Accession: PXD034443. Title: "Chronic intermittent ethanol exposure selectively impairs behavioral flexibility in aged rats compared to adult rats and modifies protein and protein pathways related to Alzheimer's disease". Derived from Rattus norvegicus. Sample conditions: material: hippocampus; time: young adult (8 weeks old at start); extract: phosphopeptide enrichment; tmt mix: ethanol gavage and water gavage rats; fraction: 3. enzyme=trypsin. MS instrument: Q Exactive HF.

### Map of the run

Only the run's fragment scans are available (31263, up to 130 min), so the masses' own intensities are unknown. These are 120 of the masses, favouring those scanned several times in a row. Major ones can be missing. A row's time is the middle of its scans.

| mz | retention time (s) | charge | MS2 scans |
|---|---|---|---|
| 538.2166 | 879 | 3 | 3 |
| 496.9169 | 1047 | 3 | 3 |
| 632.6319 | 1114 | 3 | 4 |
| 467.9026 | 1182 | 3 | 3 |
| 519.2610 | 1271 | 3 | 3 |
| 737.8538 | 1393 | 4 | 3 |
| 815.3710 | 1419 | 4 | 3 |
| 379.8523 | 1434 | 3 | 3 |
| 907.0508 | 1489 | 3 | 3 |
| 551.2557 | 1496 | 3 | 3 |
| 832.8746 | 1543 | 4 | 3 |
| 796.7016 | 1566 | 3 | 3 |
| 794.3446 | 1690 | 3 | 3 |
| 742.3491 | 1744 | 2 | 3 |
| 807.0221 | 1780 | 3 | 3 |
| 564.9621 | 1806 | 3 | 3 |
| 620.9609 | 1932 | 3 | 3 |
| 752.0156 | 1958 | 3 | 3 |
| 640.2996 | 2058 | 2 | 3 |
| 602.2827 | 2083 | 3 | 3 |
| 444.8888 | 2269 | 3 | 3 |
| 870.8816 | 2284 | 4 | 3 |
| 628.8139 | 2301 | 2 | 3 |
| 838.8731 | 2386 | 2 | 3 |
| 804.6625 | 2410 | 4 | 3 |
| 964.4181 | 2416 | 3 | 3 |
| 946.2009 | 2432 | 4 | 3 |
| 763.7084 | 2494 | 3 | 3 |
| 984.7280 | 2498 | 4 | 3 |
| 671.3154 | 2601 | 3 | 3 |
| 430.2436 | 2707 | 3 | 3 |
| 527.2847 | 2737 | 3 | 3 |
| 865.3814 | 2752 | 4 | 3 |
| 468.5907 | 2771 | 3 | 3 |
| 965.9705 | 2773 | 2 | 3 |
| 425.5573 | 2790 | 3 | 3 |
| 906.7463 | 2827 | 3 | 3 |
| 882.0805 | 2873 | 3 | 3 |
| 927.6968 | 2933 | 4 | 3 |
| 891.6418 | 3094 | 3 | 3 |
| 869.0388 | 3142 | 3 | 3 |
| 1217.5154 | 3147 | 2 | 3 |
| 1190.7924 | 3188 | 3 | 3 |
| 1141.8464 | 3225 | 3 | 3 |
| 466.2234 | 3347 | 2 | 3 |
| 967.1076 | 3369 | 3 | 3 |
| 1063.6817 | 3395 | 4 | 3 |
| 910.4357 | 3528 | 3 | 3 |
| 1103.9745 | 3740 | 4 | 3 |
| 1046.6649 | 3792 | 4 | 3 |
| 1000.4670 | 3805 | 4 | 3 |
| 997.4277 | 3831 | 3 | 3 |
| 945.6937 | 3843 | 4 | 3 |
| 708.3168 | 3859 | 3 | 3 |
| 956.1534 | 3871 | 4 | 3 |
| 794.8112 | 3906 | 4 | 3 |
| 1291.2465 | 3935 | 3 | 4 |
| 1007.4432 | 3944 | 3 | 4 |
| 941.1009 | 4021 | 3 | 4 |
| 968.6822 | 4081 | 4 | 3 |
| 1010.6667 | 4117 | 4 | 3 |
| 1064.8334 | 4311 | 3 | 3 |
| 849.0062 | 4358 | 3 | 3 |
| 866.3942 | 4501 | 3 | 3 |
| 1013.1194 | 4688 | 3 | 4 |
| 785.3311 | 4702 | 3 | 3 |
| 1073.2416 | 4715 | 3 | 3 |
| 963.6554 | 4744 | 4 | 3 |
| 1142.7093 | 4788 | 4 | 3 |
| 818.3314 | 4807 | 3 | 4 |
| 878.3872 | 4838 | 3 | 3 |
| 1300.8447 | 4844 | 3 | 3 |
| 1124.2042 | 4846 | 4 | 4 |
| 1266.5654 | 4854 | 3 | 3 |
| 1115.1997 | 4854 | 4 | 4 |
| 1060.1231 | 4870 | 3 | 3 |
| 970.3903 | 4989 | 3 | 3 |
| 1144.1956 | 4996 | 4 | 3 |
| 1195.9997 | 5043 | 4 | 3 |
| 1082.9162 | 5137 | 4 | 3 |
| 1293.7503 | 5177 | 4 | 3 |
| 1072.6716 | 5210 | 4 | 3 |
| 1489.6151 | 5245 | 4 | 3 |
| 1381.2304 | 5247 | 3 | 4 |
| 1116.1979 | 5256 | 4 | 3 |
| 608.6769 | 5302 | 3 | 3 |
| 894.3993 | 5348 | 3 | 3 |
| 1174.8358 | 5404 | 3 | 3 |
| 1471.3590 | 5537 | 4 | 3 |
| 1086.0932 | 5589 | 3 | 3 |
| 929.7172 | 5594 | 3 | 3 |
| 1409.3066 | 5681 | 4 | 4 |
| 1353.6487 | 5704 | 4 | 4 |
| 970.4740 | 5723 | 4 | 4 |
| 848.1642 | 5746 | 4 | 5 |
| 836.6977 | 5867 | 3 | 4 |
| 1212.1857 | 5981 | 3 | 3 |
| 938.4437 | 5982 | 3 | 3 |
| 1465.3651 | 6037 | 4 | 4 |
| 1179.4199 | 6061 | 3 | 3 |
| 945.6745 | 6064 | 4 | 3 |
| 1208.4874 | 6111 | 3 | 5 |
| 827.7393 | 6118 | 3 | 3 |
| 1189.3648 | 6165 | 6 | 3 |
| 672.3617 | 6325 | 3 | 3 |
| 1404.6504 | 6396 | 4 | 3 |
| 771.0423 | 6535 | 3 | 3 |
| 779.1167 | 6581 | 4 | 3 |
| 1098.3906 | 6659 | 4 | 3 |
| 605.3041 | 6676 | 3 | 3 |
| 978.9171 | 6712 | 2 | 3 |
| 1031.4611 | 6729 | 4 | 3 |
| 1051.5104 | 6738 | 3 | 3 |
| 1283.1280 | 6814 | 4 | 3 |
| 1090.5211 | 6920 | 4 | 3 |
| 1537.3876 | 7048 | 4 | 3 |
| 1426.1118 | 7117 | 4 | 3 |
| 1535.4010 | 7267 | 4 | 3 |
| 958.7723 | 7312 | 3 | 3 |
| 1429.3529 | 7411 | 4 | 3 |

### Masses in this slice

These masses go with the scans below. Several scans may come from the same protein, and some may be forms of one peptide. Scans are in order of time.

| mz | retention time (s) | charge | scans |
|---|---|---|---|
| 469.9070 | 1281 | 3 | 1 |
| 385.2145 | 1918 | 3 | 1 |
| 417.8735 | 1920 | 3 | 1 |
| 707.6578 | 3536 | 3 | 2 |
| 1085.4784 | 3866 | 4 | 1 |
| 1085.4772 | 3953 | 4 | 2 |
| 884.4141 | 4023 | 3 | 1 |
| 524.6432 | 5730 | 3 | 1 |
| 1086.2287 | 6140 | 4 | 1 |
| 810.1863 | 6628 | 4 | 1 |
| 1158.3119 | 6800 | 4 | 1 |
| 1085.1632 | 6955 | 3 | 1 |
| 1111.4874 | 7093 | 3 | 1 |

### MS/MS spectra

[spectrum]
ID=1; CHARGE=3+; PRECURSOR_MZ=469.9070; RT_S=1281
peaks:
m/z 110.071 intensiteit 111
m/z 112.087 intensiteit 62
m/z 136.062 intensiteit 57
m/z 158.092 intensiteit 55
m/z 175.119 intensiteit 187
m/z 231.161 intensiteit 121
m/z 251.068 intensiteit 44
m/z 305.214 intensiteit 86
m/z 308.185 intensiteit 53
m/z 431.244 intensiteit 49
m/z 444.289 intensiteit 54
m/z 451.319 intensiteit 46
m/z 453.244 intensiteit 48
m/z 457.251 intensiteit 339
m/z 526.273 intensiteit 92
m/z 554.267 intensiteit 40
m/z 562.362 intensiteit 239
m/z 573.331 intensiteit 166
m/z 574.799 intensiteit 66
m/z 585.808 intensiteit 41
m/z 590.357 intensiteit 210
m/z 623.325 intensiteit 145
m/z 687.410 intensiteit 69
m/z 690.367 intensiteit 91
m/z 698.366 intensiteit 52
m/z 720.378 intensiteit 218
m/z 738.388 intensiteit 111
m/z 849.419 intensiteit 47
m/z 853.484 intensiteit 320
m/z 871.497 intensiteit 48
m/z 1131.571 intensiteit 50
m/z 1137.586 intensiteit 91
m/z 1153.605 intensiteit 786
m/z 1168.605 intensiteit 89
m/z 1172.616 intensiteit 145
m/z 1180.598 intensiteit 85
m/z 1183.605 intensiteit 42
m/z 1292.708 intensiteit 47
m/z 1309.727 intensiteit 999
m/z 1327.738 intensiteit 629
Suggested sequence: (+304.21)-REPPS(+79.97)PQGR - 99%
From: MAP kinase-activating death domain protein (Madd, O08873)
Fragment annotation: 175.119 [y1], 457.251 [y4], 231.161 [b1 2+], 590.357 [b2], 687.410 [b3], 158.092 [y1-NH3], 526.273 [y5-H3PO4], 623.325 [y6-H3PO4], 720.378 [y7-H3PO4], 849.419 [y8-H3PO4], 573.331 [b2-NH3], 853.484 [b5-H3PO4], 562.362 [a2], 112.087 [R-NH3 immonium], 305.214 [cleaved tag]

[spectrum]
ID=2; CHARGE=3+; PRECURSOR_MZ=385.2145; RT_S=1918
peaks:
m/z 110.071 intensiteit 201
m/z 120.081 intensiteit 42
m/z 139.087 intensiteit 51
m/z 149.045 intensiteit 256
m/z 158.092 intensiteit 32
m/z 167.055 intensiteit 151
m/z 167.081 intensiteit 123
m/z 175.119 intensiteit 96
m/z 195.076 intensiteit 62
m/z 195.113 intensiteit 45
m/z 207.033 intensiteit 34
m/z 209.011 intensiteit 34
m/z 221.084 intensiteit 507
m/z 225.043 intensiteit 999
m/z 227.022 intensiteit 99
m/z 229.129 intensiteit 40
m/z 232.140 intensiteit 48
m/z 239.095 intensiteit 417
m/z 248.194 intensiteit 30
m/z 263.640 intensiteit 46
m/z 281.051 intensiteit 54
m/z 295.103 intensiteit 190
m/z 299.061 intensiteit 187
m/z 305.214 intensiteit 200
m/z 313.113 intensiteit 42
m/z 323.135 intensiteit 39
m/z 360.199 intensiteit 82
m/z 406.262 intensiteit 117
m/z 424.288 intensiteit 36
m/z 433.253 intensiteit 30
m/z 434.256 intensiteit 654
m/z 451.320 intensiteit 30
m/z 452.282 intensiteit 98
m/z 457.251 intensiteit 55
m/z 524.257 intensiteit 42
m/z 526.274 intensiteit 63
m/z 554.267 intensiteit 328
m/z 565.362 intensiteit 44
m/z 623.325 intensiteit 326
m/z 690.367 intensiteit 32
Suggested sequence: (+304.21)-EPPS(-18.01)PQGR - 90%
From: MAP kinase-activating death domain protein (Madd, O08873)
Fragment annotation: 175.119 [y1], 232.140 [y2], 360.199 [y3], 457.251 [y4], 229.129 [y4 2+], 526.274 [y5], 263.640 [y5 2+], 623.325 [y6], 434.256 [b1], 158.092 [y1-NH3], 406.262 [a1], 305.214 [cleaved tag]

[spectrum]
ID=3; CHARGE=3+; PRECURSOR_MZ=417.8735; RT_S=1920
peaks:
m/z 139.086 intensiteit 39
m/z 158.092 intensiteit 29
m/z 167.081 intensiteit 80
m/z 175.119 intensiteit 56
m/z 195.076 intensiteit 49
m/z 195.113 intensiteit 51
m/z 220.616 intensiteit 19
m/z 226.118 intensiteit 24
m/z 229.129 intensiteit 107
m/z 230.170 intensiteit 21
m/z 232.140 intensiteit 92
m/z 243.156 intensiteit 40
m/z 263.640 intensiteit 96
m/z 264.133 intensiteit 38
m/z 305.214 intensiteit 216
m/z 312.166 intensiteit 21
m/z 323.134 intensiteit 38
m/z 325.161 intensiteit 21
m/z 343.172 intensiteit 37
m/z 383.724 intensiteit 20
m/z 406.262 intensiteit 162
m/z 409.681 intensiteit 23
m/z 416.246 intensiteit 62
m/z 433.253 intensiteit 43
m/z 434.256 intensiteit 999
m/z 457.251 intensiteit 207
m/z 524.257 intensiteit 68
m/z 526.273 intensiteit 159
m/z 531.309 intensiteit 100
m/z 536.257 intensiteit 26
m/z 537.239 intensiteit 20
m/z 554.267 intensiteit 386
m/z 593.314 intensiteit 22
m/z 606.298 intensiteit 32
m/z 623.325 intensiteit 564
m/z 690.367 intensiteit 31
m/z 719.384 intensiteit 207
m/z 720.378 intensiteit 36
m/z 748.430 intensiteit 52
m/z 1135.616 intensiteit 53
Compared with scan 1, the neutral mass is about 156.10 Da lighter. The peaks in common include that scan's y1 and y4. Shifted by that mass: scan 1's b2 to 434.256 (b1 here), b3 to 531.309 (b2 here).
Suggested sequence: (+304.21)-EPPS(+79.97)PQGR - 99%
From: MAP kinase-activating death domain protein (Madd, O08873)
Fragment annotation: 175.119 [y1], 232.140 [y2], 457.251 [y4], 229.129 [y4 2+], 409.681 [y7 2+], 434.256 [b1], 531.309 [b2], 158.092 [y1-NH3], 343.172 [y3-NH3], 220.616 [y4-NH3 2+], 526.273 [y5-H3PO4], 263.640 [y5-H3PO4 2+], 623.325 [y6-H3PO4], 312.166 [y6-H3PO4 2+], 720.378 [y7-H3PO4], 406.262 [a1], 195.113 [internal-PP], 226.118 [internal-PQ], 305.214 [cleaved tag]

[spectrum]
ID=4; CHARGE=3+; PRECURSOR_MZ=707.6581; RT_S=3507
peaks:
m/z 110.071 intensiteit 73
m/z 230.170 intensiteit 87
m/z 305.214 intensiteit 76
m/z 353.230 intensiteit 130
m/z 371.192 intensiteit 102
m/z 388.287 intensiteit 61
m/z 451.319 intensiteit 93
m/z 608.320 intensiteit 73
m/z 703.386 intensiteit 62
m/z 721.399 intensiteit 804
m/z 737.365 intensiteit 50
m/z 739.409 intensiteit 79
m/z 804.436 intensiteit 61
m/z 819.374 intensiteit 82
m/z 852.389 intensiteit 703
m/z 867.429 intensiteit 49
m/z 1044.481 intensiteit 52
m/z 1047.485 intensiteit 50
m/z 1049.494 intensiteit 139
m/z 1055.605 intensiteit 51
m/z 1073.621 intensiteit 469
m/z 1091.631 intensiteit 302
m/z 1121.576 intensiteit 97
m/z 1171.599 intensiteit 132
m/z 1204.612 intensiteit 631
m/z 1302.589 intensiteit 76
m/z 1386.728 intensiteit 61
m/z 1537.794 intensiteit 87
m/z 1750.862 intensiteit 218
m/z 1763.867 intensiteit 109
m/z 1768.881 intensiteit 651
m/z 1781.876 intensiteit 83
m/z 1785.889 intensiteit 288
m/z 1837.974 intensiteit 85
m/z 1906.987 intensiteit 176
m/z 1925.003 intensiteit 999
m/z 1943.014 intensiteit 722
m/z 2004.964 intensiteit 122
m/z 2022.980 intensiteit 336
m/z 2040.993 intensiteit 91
Suggested sequence: (+304.21)-SSEEDLRT(+79.97)PPRPVS(+79.97)S - 60%; alternatively (+304.21)-SSEEDLRT(+79.97)PPRPVSS(+79.97) - 25%
From: MAP kinase-activating death domain protein (Madd, O08873)
Fragment annotation, assuming the first: 819.374 [y7], 608.320 [b3], 737.365 [b4], 852.389 [b5], 1121.576 [b7], 1302.589 [b8], 371.192 [y4-H3PO4], 721.399 [y7-H3PO4], 1171.599 [y10-H3PO4], 1204.612 [b8-H3PO4], 353.230 [internal-RPV], 305.214 [cleaved tag]

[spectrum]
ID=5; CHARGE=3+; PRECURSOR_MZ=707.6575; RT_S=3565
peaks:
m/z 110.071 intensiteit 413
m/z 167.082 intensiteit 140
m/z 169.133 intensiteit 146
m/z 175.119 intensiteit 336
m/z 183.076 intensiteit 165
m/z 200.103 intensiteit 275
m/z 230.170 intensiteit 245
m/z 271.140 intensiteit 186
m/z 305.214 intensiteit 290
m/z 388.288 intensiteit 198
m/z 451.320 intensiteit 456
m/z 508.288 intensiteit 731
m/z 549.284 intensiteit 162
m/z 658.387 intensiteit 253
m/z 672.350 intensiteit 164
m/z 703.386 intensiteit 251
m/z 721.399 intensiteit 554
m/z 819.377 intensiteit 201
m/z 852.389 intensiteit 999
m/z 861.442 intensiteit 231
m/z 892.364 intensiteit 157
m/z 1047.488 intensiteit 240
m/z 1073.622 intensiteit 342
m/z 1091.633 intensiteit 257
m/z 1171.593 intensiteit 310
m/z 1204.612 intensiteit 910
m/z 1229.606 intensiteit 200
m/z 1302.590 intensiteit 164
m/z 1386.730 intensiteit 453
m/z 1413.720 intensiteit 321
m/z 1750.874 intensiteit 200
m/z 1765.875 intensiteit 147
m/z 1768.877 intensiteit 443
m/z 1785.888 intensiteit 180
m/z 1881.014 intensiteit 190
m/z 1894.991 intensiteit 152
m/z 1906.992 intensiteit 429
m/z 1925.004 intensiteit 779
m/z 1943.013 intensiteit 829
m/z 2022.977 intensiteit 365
Suggested sequence: (+304.21)-SSEEDLRT(+79.97)PPRPVS(+79.97)S - 30%; alternatively (+304.21)-SSEEDLRT(+79.97)PPRPVSS(+79.97) - 25%; alternatively another sequence or form - 45%
From: MAP kinase-activating death domain protein (Madd, O08873), if the peptide is right
Fragment annotation, assuming the first: 819.377 [y7], 852.389 [b5], 1302.590 [b8], 721.399 [y7-H3PO4], 1171.593 [y10-H3PO4], 1204.612 [b8-H3PO4], 305.214 [cleaved tag]

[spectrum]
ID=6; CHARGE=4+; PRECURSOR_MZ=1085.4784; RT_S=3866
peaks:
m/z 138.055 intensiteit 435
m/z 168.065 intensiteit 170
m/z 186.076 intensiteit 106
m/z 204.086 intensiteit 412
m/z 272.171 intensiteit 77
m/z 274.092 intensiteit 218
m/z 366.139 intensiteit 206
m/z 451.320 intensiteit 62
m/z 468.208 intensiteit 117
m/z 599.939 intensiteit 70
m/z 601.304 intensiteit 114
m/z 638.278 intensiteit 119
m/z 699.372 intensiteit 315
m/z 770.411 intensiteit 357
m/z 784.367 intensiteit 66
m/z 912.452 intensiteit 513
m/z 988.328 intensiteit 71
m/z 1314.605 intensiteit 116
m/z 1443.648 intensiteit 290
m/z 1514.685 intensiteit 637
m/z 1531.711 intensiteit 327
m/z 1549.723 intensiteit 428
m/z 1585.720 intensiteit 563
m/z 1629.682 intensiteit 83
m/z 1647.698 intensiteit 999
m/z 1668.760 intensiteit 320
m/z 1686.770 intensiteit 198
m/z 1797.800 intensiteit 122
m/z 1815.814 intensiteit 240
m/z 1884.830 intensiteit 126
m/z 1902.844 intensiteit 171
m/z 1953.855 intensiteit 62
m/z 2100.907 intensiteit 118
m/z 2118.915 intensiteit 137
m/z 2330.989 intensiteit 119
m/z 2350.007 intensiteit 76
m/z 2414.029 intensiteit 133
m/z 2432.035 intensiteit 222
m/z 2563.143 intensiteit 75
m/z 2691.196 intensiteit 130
Suggested sequence: (+304.21)-EGAHAPC(+57.02)ASEEAATESSESGSTLQPPSADST(+79.97)PDVNQSPR - 45%; alternatively (+304.21)-EGAHAPC(+57.02)ASEEAATESSESGSTLQPPSADS(+79.97)TPDVNQSPR - 30%; alternatively (+304.21)-EGAHAPC(+57.02)ASEEAATESSESGSTLQPPS(+79.97)ADSTPDVNQSPR - 10%
From: MAP kinase-activating death domain protein (Madd, O08873)
Fragment annotation, assuming the first: 272.171 [y2], 601.304 [y5], 912.452 [y8], 1647.698 [y15], 699.372 [b4], 770.411 [b5], 1314.605 [b10], 1443.648 [b11], 1514.685 [b12], 1585.720 [b13], 1686.770 [b14], 1815.814 [b15], 1902.844 [b16], 2118.915 [b18], 2350.007 [b21], 1549.723 [y15-H3PO4], 1629.682 [y15-H2O], 784.367 [b13-H2O 2+], 1668.760 [b14-H2O], 1797.800 [b15-H2O], 1884.830 [b16-H2O], 2100.907 [b18-H2O], 468.208 [internal-PPSAD]

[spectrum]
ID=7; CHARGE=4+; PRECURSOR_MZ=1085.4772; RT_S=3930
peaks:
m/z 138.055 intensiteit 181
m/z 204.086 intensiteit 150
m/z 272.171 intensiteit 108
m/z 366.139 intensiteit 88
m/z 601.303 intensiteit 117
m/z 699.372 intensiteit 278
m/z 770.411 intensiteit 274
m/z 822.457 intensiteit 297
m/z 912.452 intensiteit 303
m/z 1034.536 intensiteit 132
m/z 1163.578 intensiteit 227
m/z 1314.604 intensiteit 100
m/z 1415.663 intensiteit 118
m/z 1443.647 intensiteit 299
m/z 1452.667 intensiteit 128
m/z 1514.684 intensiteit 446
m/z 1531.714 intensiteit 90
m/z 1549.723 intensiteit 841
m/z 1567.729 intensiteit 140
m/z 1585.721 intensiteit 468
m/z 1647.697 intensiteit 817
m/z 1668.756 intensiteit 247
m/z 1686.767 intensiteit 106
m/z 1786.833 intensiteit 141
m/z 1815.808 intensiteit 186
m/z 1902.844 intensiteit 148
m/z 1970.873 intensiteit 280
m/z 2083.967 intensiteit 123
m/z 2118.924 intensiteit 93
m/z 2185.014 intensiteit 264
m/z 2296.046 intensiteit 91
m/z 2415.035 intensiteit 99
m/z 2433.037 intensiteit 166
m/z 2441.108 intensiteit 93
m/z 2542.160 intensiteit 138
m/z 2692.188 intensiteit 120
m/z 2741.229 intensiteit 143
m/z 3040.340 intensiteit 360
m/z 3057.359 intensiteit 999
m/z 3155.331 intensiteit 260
Suggested sequence: (+304.21)-EGAHAPC(+57.02)ASEEAATESSESGSTLQPPSADST(+79.97)PDVNQSPR - 50%; alternatively (+304.21)-EGAHAPC(+57.02)ASEEAATESSESGSTLQPPSADS(+79.97)TPDVNQSPR - 25%; alternatively (+304.21)-EGAHAPC(+57.02)ASEEAATESSESGSTLQPPS(+79.97)ADSTPDVNQSPR - 15%
From: MAP kinase-activating death domain protein (Madd, O08873)
Fragment annotation, assuming the first: 272.171 [y2], 601.303 [y5], 912.452 [y8], 1647.697 [y15], 699.372 [b4], 770.411 [b5], 1314.604 [b10], 1443.647 [b11], 1514.684 [b12], 1585.721 [b13], 1686.767 [b14], 1815.808 [b15], 1902.844 [b16], 2118.924 [b18], 2692.188 [b24], 1452.667 [y14-H3PO4], 1549.723 [y15-H3PO4], 1668.756 [b14-H2O], 2433.037 [b22-H2O]

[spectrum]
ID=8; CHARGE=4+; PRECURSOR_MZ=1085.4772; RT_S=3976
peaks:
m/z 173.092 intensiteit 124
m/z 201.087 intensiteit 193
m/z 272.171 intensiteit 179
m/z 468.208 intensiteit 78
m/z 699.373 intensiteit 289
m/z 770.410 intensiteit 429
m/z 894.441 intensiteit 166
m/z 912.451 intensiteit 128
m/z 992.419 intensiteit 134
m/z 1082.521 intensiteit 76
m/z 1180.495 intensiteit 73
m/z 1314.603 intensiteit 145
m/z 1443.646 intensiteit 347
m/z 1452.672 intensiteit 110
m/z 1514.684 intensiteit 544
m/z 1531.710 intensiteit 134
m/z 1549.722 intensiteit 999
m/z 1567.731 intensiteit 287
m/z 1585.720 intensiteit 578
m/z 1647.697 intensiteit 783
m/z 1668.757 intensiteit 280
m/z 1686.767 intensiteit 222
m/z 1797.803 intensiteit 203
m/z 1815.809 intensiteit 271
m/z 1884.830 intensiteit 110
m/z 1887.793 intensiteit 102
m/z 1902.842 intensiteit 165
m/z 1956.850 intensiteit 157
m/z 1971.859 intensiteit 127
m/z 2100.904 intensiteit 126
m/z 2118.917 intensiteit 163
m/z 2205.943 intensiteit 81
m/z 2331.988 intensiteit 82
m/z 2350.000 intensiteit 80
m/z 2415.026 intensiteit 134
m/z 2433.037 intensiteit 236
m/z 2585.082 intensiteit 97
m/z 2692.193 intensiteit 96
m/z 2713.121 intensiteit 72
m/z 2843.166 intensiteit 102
Suggested sequence: (+304.21)-EGAHAPC(+57.02)ASEEAATESSESGSTLQPPSADSTPDVNQS(+79.97)PR - 85%; alternatively another sequence or form - 15%
From: MAP kinase-activating death domain protein (Madd, O08873)
Fragment annotation: 272.171 [y2], 992.419 [y8], 1180.495 [y10], 1647.697 [y15], 699.373 [b4], 770.410 [b5], 1314.603 [b10], 1443.646 [b11], 1514.684 [b12], 1585.720 [b13], 1686.767 [b14], 1815.809 [b15], 1902.842 [b16], 2118.917 [b18], 2205.943 [b19], 2350.000 [b21], 2692.193 [b24], 894.441 [y8-H3PO4], 1082.521 [y10-H3PO4], 1452.672 [y14-H3PO4], 1549.722 [y15-H3PO4], 1668.757 [b14-H2O], 1797.803 [b15-H2O], 1884.830 [b16-H2O], 1971.859 [b17-H2O], 2100.904 [b18-H2O], 2331.988 [b21-H2O], 2433.037 [b22-H2O], 173.092 [internal-AT], 201.087 [internal-EA], 468.208 [internal-PPSAD]

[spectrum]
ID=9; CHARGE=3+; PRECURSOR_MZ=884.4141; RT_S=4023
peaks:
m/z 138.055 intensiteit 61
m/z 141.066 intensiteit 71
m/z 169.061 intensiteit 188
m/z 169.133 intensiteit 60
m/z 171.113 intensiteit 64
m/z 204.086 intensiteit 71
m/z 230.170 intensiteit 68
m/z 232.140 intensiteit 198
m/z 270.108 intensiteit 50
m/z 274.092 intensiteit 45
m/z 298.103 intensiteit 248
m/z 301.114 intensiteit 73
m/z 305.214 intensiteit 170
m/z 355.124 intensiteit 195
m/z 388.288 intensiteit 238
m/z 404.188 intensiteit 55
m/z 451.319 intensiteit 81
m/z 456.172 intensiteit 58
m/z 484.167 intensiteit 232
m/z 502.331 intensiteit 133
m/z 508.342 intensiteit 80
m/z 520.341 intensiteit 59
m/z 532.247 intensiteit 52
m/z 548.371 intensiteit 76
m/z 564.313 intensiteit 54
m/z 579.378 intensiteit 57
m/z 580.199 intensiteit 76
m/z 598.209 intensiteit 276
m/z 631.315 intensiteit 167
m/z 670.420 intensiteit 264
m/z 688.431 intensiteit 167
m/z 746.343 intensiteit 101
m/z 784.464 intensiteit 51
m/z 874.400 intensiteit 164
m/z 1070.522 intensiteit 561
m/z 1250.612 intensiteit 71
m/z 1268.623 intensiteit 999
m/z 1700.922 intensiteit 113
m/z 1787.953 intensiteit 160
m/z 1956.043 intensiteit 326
Suggested sequence: (+42.01)-S(+79.97)GEGENPASK(+304.21)PTPVQDVQGDGR - 99%
From: Platelet-activating factor acetylhydrolase IB subunit alpha1 (Pafah1b3, O35263)
Fragment annotation: 232.140 [y2], 404.188 [y4], 532.247 [y5], 631.315 [y6], 746.343 [y7], 874.400 [y8], 1070.522 [y10], 1268.623 [y12], 1700.922 [y13], 1787.953 [y14], 1956.043 [y16], 1250.612 [y12-H2O], 169.061 [b2-H3PO4], 298.103 [b3-H3PO4], 355.124 [b4-H3PO4], 484.167 [b5-H3PO4], 598.209 [b6-H3PO4], 301.114 [internal-GEN], 502.331 [internal-SK(+304.21)-H2O], 520.341 [internal-SK(+304.21)], 688.431 [internal-PASK(+304.21)], 305.214 [cleaved tag]

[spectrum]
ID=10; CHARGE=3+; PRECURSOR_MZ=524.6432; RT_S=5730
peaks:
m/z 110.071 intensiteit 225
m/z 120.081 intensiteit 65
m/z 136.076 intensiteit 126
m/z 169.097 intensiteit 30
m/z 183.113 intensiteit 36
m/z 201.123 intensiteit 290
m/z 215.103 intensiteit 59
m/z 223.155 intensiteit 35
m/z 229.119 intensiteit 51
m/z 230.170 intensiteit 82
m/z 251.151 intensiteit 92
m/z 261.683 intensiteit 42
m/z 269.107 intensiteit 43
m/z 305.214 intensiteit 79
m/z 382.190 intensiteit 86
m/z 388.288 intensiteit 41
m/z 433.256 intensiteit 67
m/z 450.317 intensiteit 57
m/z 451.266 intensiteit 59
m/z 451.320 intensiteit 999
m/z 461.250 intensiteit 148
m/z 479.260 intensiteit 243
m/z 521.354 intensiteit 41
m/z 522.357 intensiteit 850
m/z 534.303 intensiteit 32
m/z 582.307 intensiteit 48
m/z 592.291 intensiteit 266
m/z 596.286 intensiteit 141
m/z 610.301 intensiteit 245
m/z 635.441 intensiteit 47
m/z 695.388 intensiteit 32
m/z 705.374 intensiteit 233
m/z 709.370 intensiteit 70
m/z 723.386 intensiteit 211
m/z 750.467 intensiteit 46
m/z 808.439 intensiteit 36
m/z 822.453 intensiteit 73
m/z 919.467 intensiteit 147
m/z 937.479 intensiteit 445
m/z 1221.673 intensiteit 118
Suggested sequence: EVLHMLVDLAK(+304.21) - 99%
From: Glucose-6-phosphate isomerase (Gpi, Q6P6V0)
Fragment annotation: 451.320 [y1], 522.357 [y2], 261.683 [y2 2+], 635.441 [y3], 750.467 [y4], 229.119 [b2], 479.260 [b4], 610.301 [b5], 723.386 [b6], 822.453 [b7], 937.479 [b8], 461.250 [b4-H2O], 592.291 [b5-H2O], 705.374 [b6-H2O], 919.467 [b8-H2O], 201.123 [a2], 451.266 [a4], 582.307 [a5], 695.388 [a6], 215.103 [internal-VD], 223.155 [internal-LH-CO], 251.151 [internal-LH], 269.107 [internal-HM], 382.190 [internal-LHM], 110.071 [H immonium], 305.214 [cleaved tag]

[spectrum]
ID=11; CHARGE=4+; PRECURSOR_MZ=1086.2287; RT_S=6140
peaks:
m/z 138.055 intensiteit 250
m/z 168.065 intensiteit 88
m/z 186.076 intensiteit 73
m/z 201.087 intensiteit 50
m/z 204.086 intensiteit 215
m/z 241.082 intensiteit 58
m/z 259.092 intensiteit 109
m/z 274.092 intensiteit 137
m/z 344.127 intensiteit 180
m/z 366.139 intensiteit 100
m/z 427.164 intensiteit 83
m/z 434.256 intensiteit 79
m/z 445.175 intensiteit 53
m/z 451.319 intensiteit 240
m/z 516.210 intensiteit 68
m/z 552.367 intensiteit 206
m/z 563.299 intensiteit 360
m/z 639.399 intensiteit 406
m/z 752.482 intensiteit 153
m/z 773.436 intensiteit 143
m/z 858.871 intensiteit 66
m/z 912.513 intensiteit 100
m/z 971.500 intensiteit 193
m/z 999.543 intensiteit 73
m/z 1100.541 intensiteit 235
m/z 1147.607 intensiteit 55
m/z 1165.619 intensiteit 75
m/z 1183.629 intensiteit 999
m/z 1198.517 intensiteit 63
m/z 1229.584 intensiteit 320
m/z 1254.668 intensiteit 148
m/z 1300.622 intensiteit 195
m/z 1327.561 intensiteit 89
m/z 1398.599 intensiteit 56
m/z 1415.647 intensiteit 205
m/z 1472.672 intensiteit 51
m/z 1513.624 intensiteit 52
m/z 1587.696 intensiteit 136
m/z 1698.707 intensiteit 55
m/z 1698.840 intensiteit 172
Suggested sequence: (+304.21)-EEPLS(+79.97)EEEADGDELEAEEEEPMDTAPSSC(+57.02)LSTK(+304.21) - 99%
From: RNA polymerase III subunit E (Polr3e, D3ZP45)
Fragment annotation: 451.319 [y1], 552.367 [y2], 639.399 [y3], 752.482 [y4], 912.513 [y5], 999.543 [y6], 1183.629 [y8], 1254.668 [y9], 1698.840 [y13], 434.256 [b1], 563.299 [b2], 773.436 [b4], 1198.517 [b7], 1327.561 [b8], 1398.599 [b9], 1513.624 [b10], 1165.619 [y8-H2O], 971.500 [b6-H3PO4], 1100.541 [b7-H3PO4], 1229.584 [b8-H3PO4], 1300.622 [b9-H3PO4], 1415.647 [b10-H3PO4], 1587.696 [b12-H3PO4], 201.087 [internal-EA], 241.082 [internal-EE-H2O], 259.092 [internal-EE], 344.127 [internal-PMD], 445.175 [internal-PMDT], 516.210 [internal-PMDTA]

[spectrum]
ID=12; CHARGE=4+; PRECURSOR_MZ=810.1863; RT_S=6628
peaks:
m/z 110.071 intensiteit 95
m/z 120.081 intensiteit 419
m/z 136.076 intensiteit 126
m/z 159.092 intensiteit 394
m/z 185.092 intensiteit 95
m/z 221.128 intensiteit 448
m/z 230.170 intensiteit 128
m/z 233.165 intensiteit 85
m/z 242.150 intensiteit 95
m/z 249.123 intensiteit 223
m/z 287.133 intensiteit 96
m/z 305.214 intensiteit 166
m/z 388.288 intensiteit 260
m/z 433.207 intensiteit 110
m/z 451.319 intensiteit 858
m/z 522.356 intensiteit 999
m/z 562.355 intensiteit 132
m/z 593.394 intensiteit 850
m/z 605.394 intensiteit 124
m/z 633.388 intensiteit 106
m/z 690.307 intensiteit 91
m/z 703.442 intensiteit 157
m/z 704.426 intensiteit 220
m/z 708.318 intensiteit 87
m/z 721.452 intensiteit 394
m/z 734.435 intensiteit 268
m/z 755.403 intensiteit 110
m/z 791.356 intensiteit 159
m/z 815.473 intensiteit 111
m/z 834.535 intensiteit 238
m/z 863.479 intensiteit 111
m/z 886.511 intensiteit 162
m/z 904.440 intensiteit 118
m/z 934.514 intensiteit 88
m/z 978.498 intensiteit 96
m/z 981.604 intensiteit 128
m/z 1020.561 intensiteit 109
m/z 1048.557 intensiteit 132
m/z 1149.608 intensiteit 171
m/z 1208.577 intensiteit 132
Suggested sequence: TFTTQETITNAETAK(+304.21)EWFLQAAK(+304.21) - 90%
From: Glucose-6-phosphate isomerase (Gpi, Q6P6V0)
Fragment annotation: 451.319 [y1], 522.356 [y2], 593.394 [y3], 721.452 [y4], 834.535 [y5], 981.604 [y6], 249.123 [b2], 708.318 [b6], 1208.577 [b11], 703.442 [y4-H2O], 704.426 [y4-NH3], 433.207 [b4-H2O], 690.307 [b6-H2O], 791.356 [b7-H2O], 904.440 [b8-H2O], 221.128 [a2], 242.150 [internal-LQ], 287.133 [internal-TNA], 562.355 [internal-K(+304.21)E], 605.394 [internal-TAK(+304.21)], 633.388 [internal-AK(+304.21)E], 734.435 [internal-ETAK(+304.21)], 120.081 [F immonium], 159.092 [W immonium], 305.214 [cleaved tag]

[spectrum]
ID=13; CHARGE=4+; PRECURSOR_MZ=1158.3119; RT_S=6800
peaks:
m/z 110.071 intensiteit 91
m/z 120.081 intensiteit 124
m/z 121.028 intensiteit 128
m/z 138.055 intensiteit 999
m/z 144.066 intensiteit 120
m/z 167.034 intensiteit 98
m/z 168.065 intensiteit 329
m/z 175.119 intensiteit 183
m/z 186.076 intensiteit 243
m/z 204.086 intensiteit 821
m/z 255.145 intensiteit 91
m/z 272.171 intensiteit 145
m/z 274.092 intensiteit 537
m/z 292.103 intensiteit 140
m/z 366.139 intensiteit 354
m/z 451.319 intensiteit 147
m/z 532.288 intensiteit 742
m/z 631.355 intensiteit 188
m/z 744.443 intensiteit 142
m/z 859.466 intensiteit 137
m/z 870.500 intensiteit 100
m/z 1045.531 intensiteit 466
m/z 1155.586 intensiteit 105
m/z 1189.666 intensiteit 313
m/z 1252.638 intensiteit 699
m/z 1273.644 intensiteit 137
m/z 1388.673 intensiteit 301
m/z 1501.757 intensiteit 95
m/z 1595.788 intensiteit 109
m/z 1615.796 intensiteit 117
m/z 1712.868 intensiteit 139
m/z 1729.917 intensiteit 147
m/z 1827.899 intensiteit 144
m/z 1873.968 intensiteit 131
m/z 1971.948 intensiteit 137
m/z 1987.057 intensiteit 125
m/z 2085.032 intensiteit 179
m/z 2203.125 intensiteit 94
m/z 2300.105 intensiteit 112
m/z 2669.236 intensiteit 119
Suggested sequence: (+304.21)-DSILHLHS(+79.97)PTQVDSGITDN(+0.98)GGGTLDVNIDDIGEDIVPYPR - 45%; alternatively (+304.21)-DSILHLHS(+79.97)PTQVDSGITDNGGGTLDVNIDDIGEDIVPYPR at M+1 - 40%; alternatively another sequence or form - 15%
From: RIMS binding protein 2 (Rimbp2, D4A2L1)
Fragment annotation, assuming the first: 175.119 [y1], 272.171 [y2], 532.288 [y4], 631.355 [y5], 744.443 [y6], 859.466 [y7], 1045.531 [y9], 1273.644 [y11], 1388.673 [y12], 1501.757 [y13], 1615.796 [y14], 870.500 [b5], 1712.868 [b12], 1827.899 [b13], 1971.948 [b15], 2085.032 [b16], 255.145 [y2-NH3], 1189.666 [b8-H3PO4], 1595.788 [b11-H2O], 1729.917 [b13-H3PO4], 1873.968 [b15-H3PO4], 1987.057 [b16-H3PO4], 2203.125 [b18-H3PO4], 110.071 [H immonium]

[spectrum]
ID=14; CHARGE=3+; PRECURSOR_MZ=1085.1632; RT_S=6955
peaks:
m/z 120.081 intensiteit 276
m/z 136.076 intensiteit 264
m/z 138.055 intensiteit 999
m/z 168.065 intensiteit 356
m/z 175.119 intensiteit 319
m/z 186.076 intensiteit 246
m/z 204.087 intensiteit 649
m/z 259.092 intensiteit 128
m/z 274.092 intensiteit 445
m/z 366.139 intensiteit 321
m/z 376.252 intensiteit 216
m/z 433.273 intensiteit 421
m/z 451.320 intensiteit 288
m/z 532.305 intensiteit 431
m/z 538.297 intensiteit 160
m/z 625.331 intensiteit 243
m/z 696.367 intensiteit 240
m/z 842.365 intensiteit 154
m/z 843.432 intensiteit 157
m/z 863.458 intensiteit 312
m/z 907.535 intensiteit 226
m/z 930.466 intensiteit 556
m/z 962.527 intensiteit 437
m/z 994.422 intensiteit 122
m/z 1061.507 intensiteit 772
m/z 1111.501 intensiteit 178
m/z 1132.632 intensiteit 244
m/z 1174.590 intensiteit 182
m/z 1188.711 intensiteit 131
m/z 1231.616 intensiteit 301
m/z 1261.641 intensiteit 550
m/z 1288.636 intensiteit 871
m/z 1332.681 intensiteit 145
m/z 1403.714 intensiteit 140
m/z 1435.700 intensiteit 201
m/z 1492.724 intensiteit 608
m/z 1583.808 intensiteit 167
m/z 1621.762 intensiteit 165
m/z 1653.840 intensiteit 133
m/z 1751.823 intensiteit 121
Suggested sequence: (+304.21)-ASS(+79.97)PN(+0.98)STVSNNSTEGFGGIMSFASSLYR - 85%; alternatively another sequence or form - 15%
From: MAP kinase-activating death domain protein (Madd, O08873)
Fragment annotation: 175.119 [y1], 538.297 [y4], 625.331 [y5], 696.367 [y6], 843.432 [y7], 930.466 [y8], 1061.507 [y9], 1174.590 [y10], 1231.616 [y11], 1288.636 [y12], 1435.700 [y13], 1492.724 [y14], 1621.762 [y15], 376.252 [b1], 842.365 [b5], 532.305 [b3-H3PO4], 1111.501 [b8-H2O], 120.081 [F immonium], 136.076 [Y immonium]

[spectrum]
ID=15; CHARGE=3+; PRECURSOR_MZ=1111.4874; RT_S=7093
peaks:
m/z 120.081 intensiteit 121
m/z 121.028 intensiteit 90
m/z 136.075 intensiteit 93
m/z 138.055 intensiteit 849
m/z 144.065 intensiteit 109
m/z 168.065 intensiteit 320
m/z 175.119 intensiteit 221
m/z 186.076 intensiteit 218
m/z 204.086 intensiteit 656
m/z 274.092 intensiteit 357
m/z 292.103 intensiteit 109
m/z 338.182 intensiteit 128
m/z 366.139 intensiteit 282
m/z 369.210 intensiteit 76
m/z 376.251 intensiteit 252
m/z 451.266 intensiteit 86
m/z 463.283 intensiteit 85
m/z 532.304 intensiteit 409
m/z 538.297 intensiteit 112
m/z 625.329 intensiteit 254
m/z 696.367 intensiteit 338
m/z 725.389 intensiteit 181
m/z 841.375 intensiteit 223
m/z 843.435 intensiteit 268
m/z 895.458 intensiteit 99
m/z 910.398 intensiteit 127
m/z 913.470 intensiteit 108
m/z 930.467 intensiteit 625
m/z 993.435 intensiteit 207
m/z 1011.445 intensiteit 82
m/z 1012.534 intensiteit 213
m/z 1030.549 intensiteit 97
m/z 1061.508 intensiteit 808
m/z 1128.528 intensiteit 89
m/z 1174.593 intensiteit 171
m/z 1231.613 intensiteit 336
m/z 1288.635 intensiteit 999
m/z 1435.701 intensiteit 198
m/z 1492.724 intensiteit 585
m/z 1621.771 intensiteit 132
Suggested sequence: (+304.21)-ASS(+79.97)PNSTVSNNS(+79.97)TEGFGGIMSFASSLYR - 40%; alternatively (+304.21)-ASS(+79.97)PNSTVS(+79.97)NNSTEGFGGIMSFASSLYR - 35%; alternatively (+304.21)-ASS(+79.97)PNSTVSNNST(+79.97)EGFGGIMSFASSLYR - 15%; alternatively (+304.21)-ASS(+79.97)PNS(+79.97)TVSNNSTEGFGGIMSFASSLYR - 5%
From: MAP kinase-activating death domain protein (Madd, O08873)
Fragment annotation, assuming the first: 175.119 [y1], 338.182 [y2], 451.266 [y3], 538.297 [y4], 625.329 [y5], 696.367 [y6], 843.435 [y7], 930.467 [y8], 1061.508 [y9], 1174.593 [y10], 1231.613 [y11], 1288.635 [y12], 1435.701 [y13], 1492.724 [y14], 1621.771 [y15], 376.251 [b1], 463.283 [b2], 841.375 [b5], 1128.528 [b8], 993.435 [y18-H2O 2+], 532.304 [b3-H3PO4], 910.398 [b6-H2O], 1011.445 [b7-H2O], 1030.549 [b8-H3PO4], 120.081 [F immonium], 136.075 [Y immonium]

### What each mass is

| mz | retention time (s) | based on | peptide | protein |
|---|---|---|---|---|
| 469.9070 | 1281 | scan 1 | (+304.21)-REPPS(+79.97)PQGR | Madd |
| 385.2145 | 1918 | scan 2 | (+304.21)-EPPS(-18.01)PQGR | Madd |
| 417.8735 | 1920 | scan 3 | (+304.21)-EPPS(+79.97)PQGR | Madd |
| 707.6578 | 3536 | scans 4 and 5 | (+304.21)-SSEEDLRT(+79.97)PPRPVS(+79.97)S (site uncertain) | Madd |
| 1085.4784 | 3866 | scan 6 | (+304.21)-EGAHAPC(+57.02)ASEEAATESSESGSTLQPPSADST(+79.97)PDVNQSPR (site uncertain) | Madd |
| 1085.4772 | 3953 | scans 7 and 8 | (+304.21)-EGAHAPC(+57.02)ASEEAATESSESGSTLQPPSADSTPDVNQS(+79.97)PR | Madd |
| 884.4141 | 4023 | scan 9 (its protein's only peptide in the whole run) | (+42.01)-S(+79.97)GEGENPASK(+304.21)PTPVQDVQGDGR | Pafah1b3 (rests on one peptide) |
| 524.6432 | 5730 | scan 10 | EVLHMLVDLAK(+304.21) | Gpi |
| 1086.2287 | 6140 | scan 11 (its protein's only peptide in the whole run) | (+304.21)-EEPLS(+79.97)EEEADGDELEAEEEEPMDTAPSSC(+57.02)LSTK(+304.21) | Polr3e (rests on one peptide) |
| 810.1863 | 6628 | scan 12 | TFTTQETITNAETAK(+304.21)EWFLQAAK(+304.21) | Gpi |
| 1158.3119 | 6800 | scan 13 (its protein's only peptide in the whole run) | (+304.21)-DSILHLHS(+79.97)PTQVDSGITDN(+0.98)GGGTLDVNIDDIGEDIVPYPR (uncertain) | Rimbp2 (rests on one peptide) |
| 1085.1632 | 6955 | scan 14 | (+304.21)-ASS(+79.97)PN(+0.98)STVSNNSTEGFGGIMSFASSLYR | Madd |
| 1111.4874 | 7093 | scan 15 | (+304.21)-ASS(+79.97)PNSTVSNNS(+79.97)TEGFGGIMSFASSLYR (site uncertain) | Madd |

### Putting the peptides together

- Scans 1, 2, 3, 4, 6, 7, 8, 14 and 15: 5 peptides of MAP kinase-activating death domain protein (Madd, O08873). These scans cover residues 119-157, 827-854, 905-913 and 1588-1602 of its 1602 residues. Scan 5 may belong here too.
- Scans 10 and 12: 2 peptides of Glucose-6-phosphate isomerase (Gpi, Q6P6V0). These scans cover residues 63-73 and 212-234 of its 558 residues.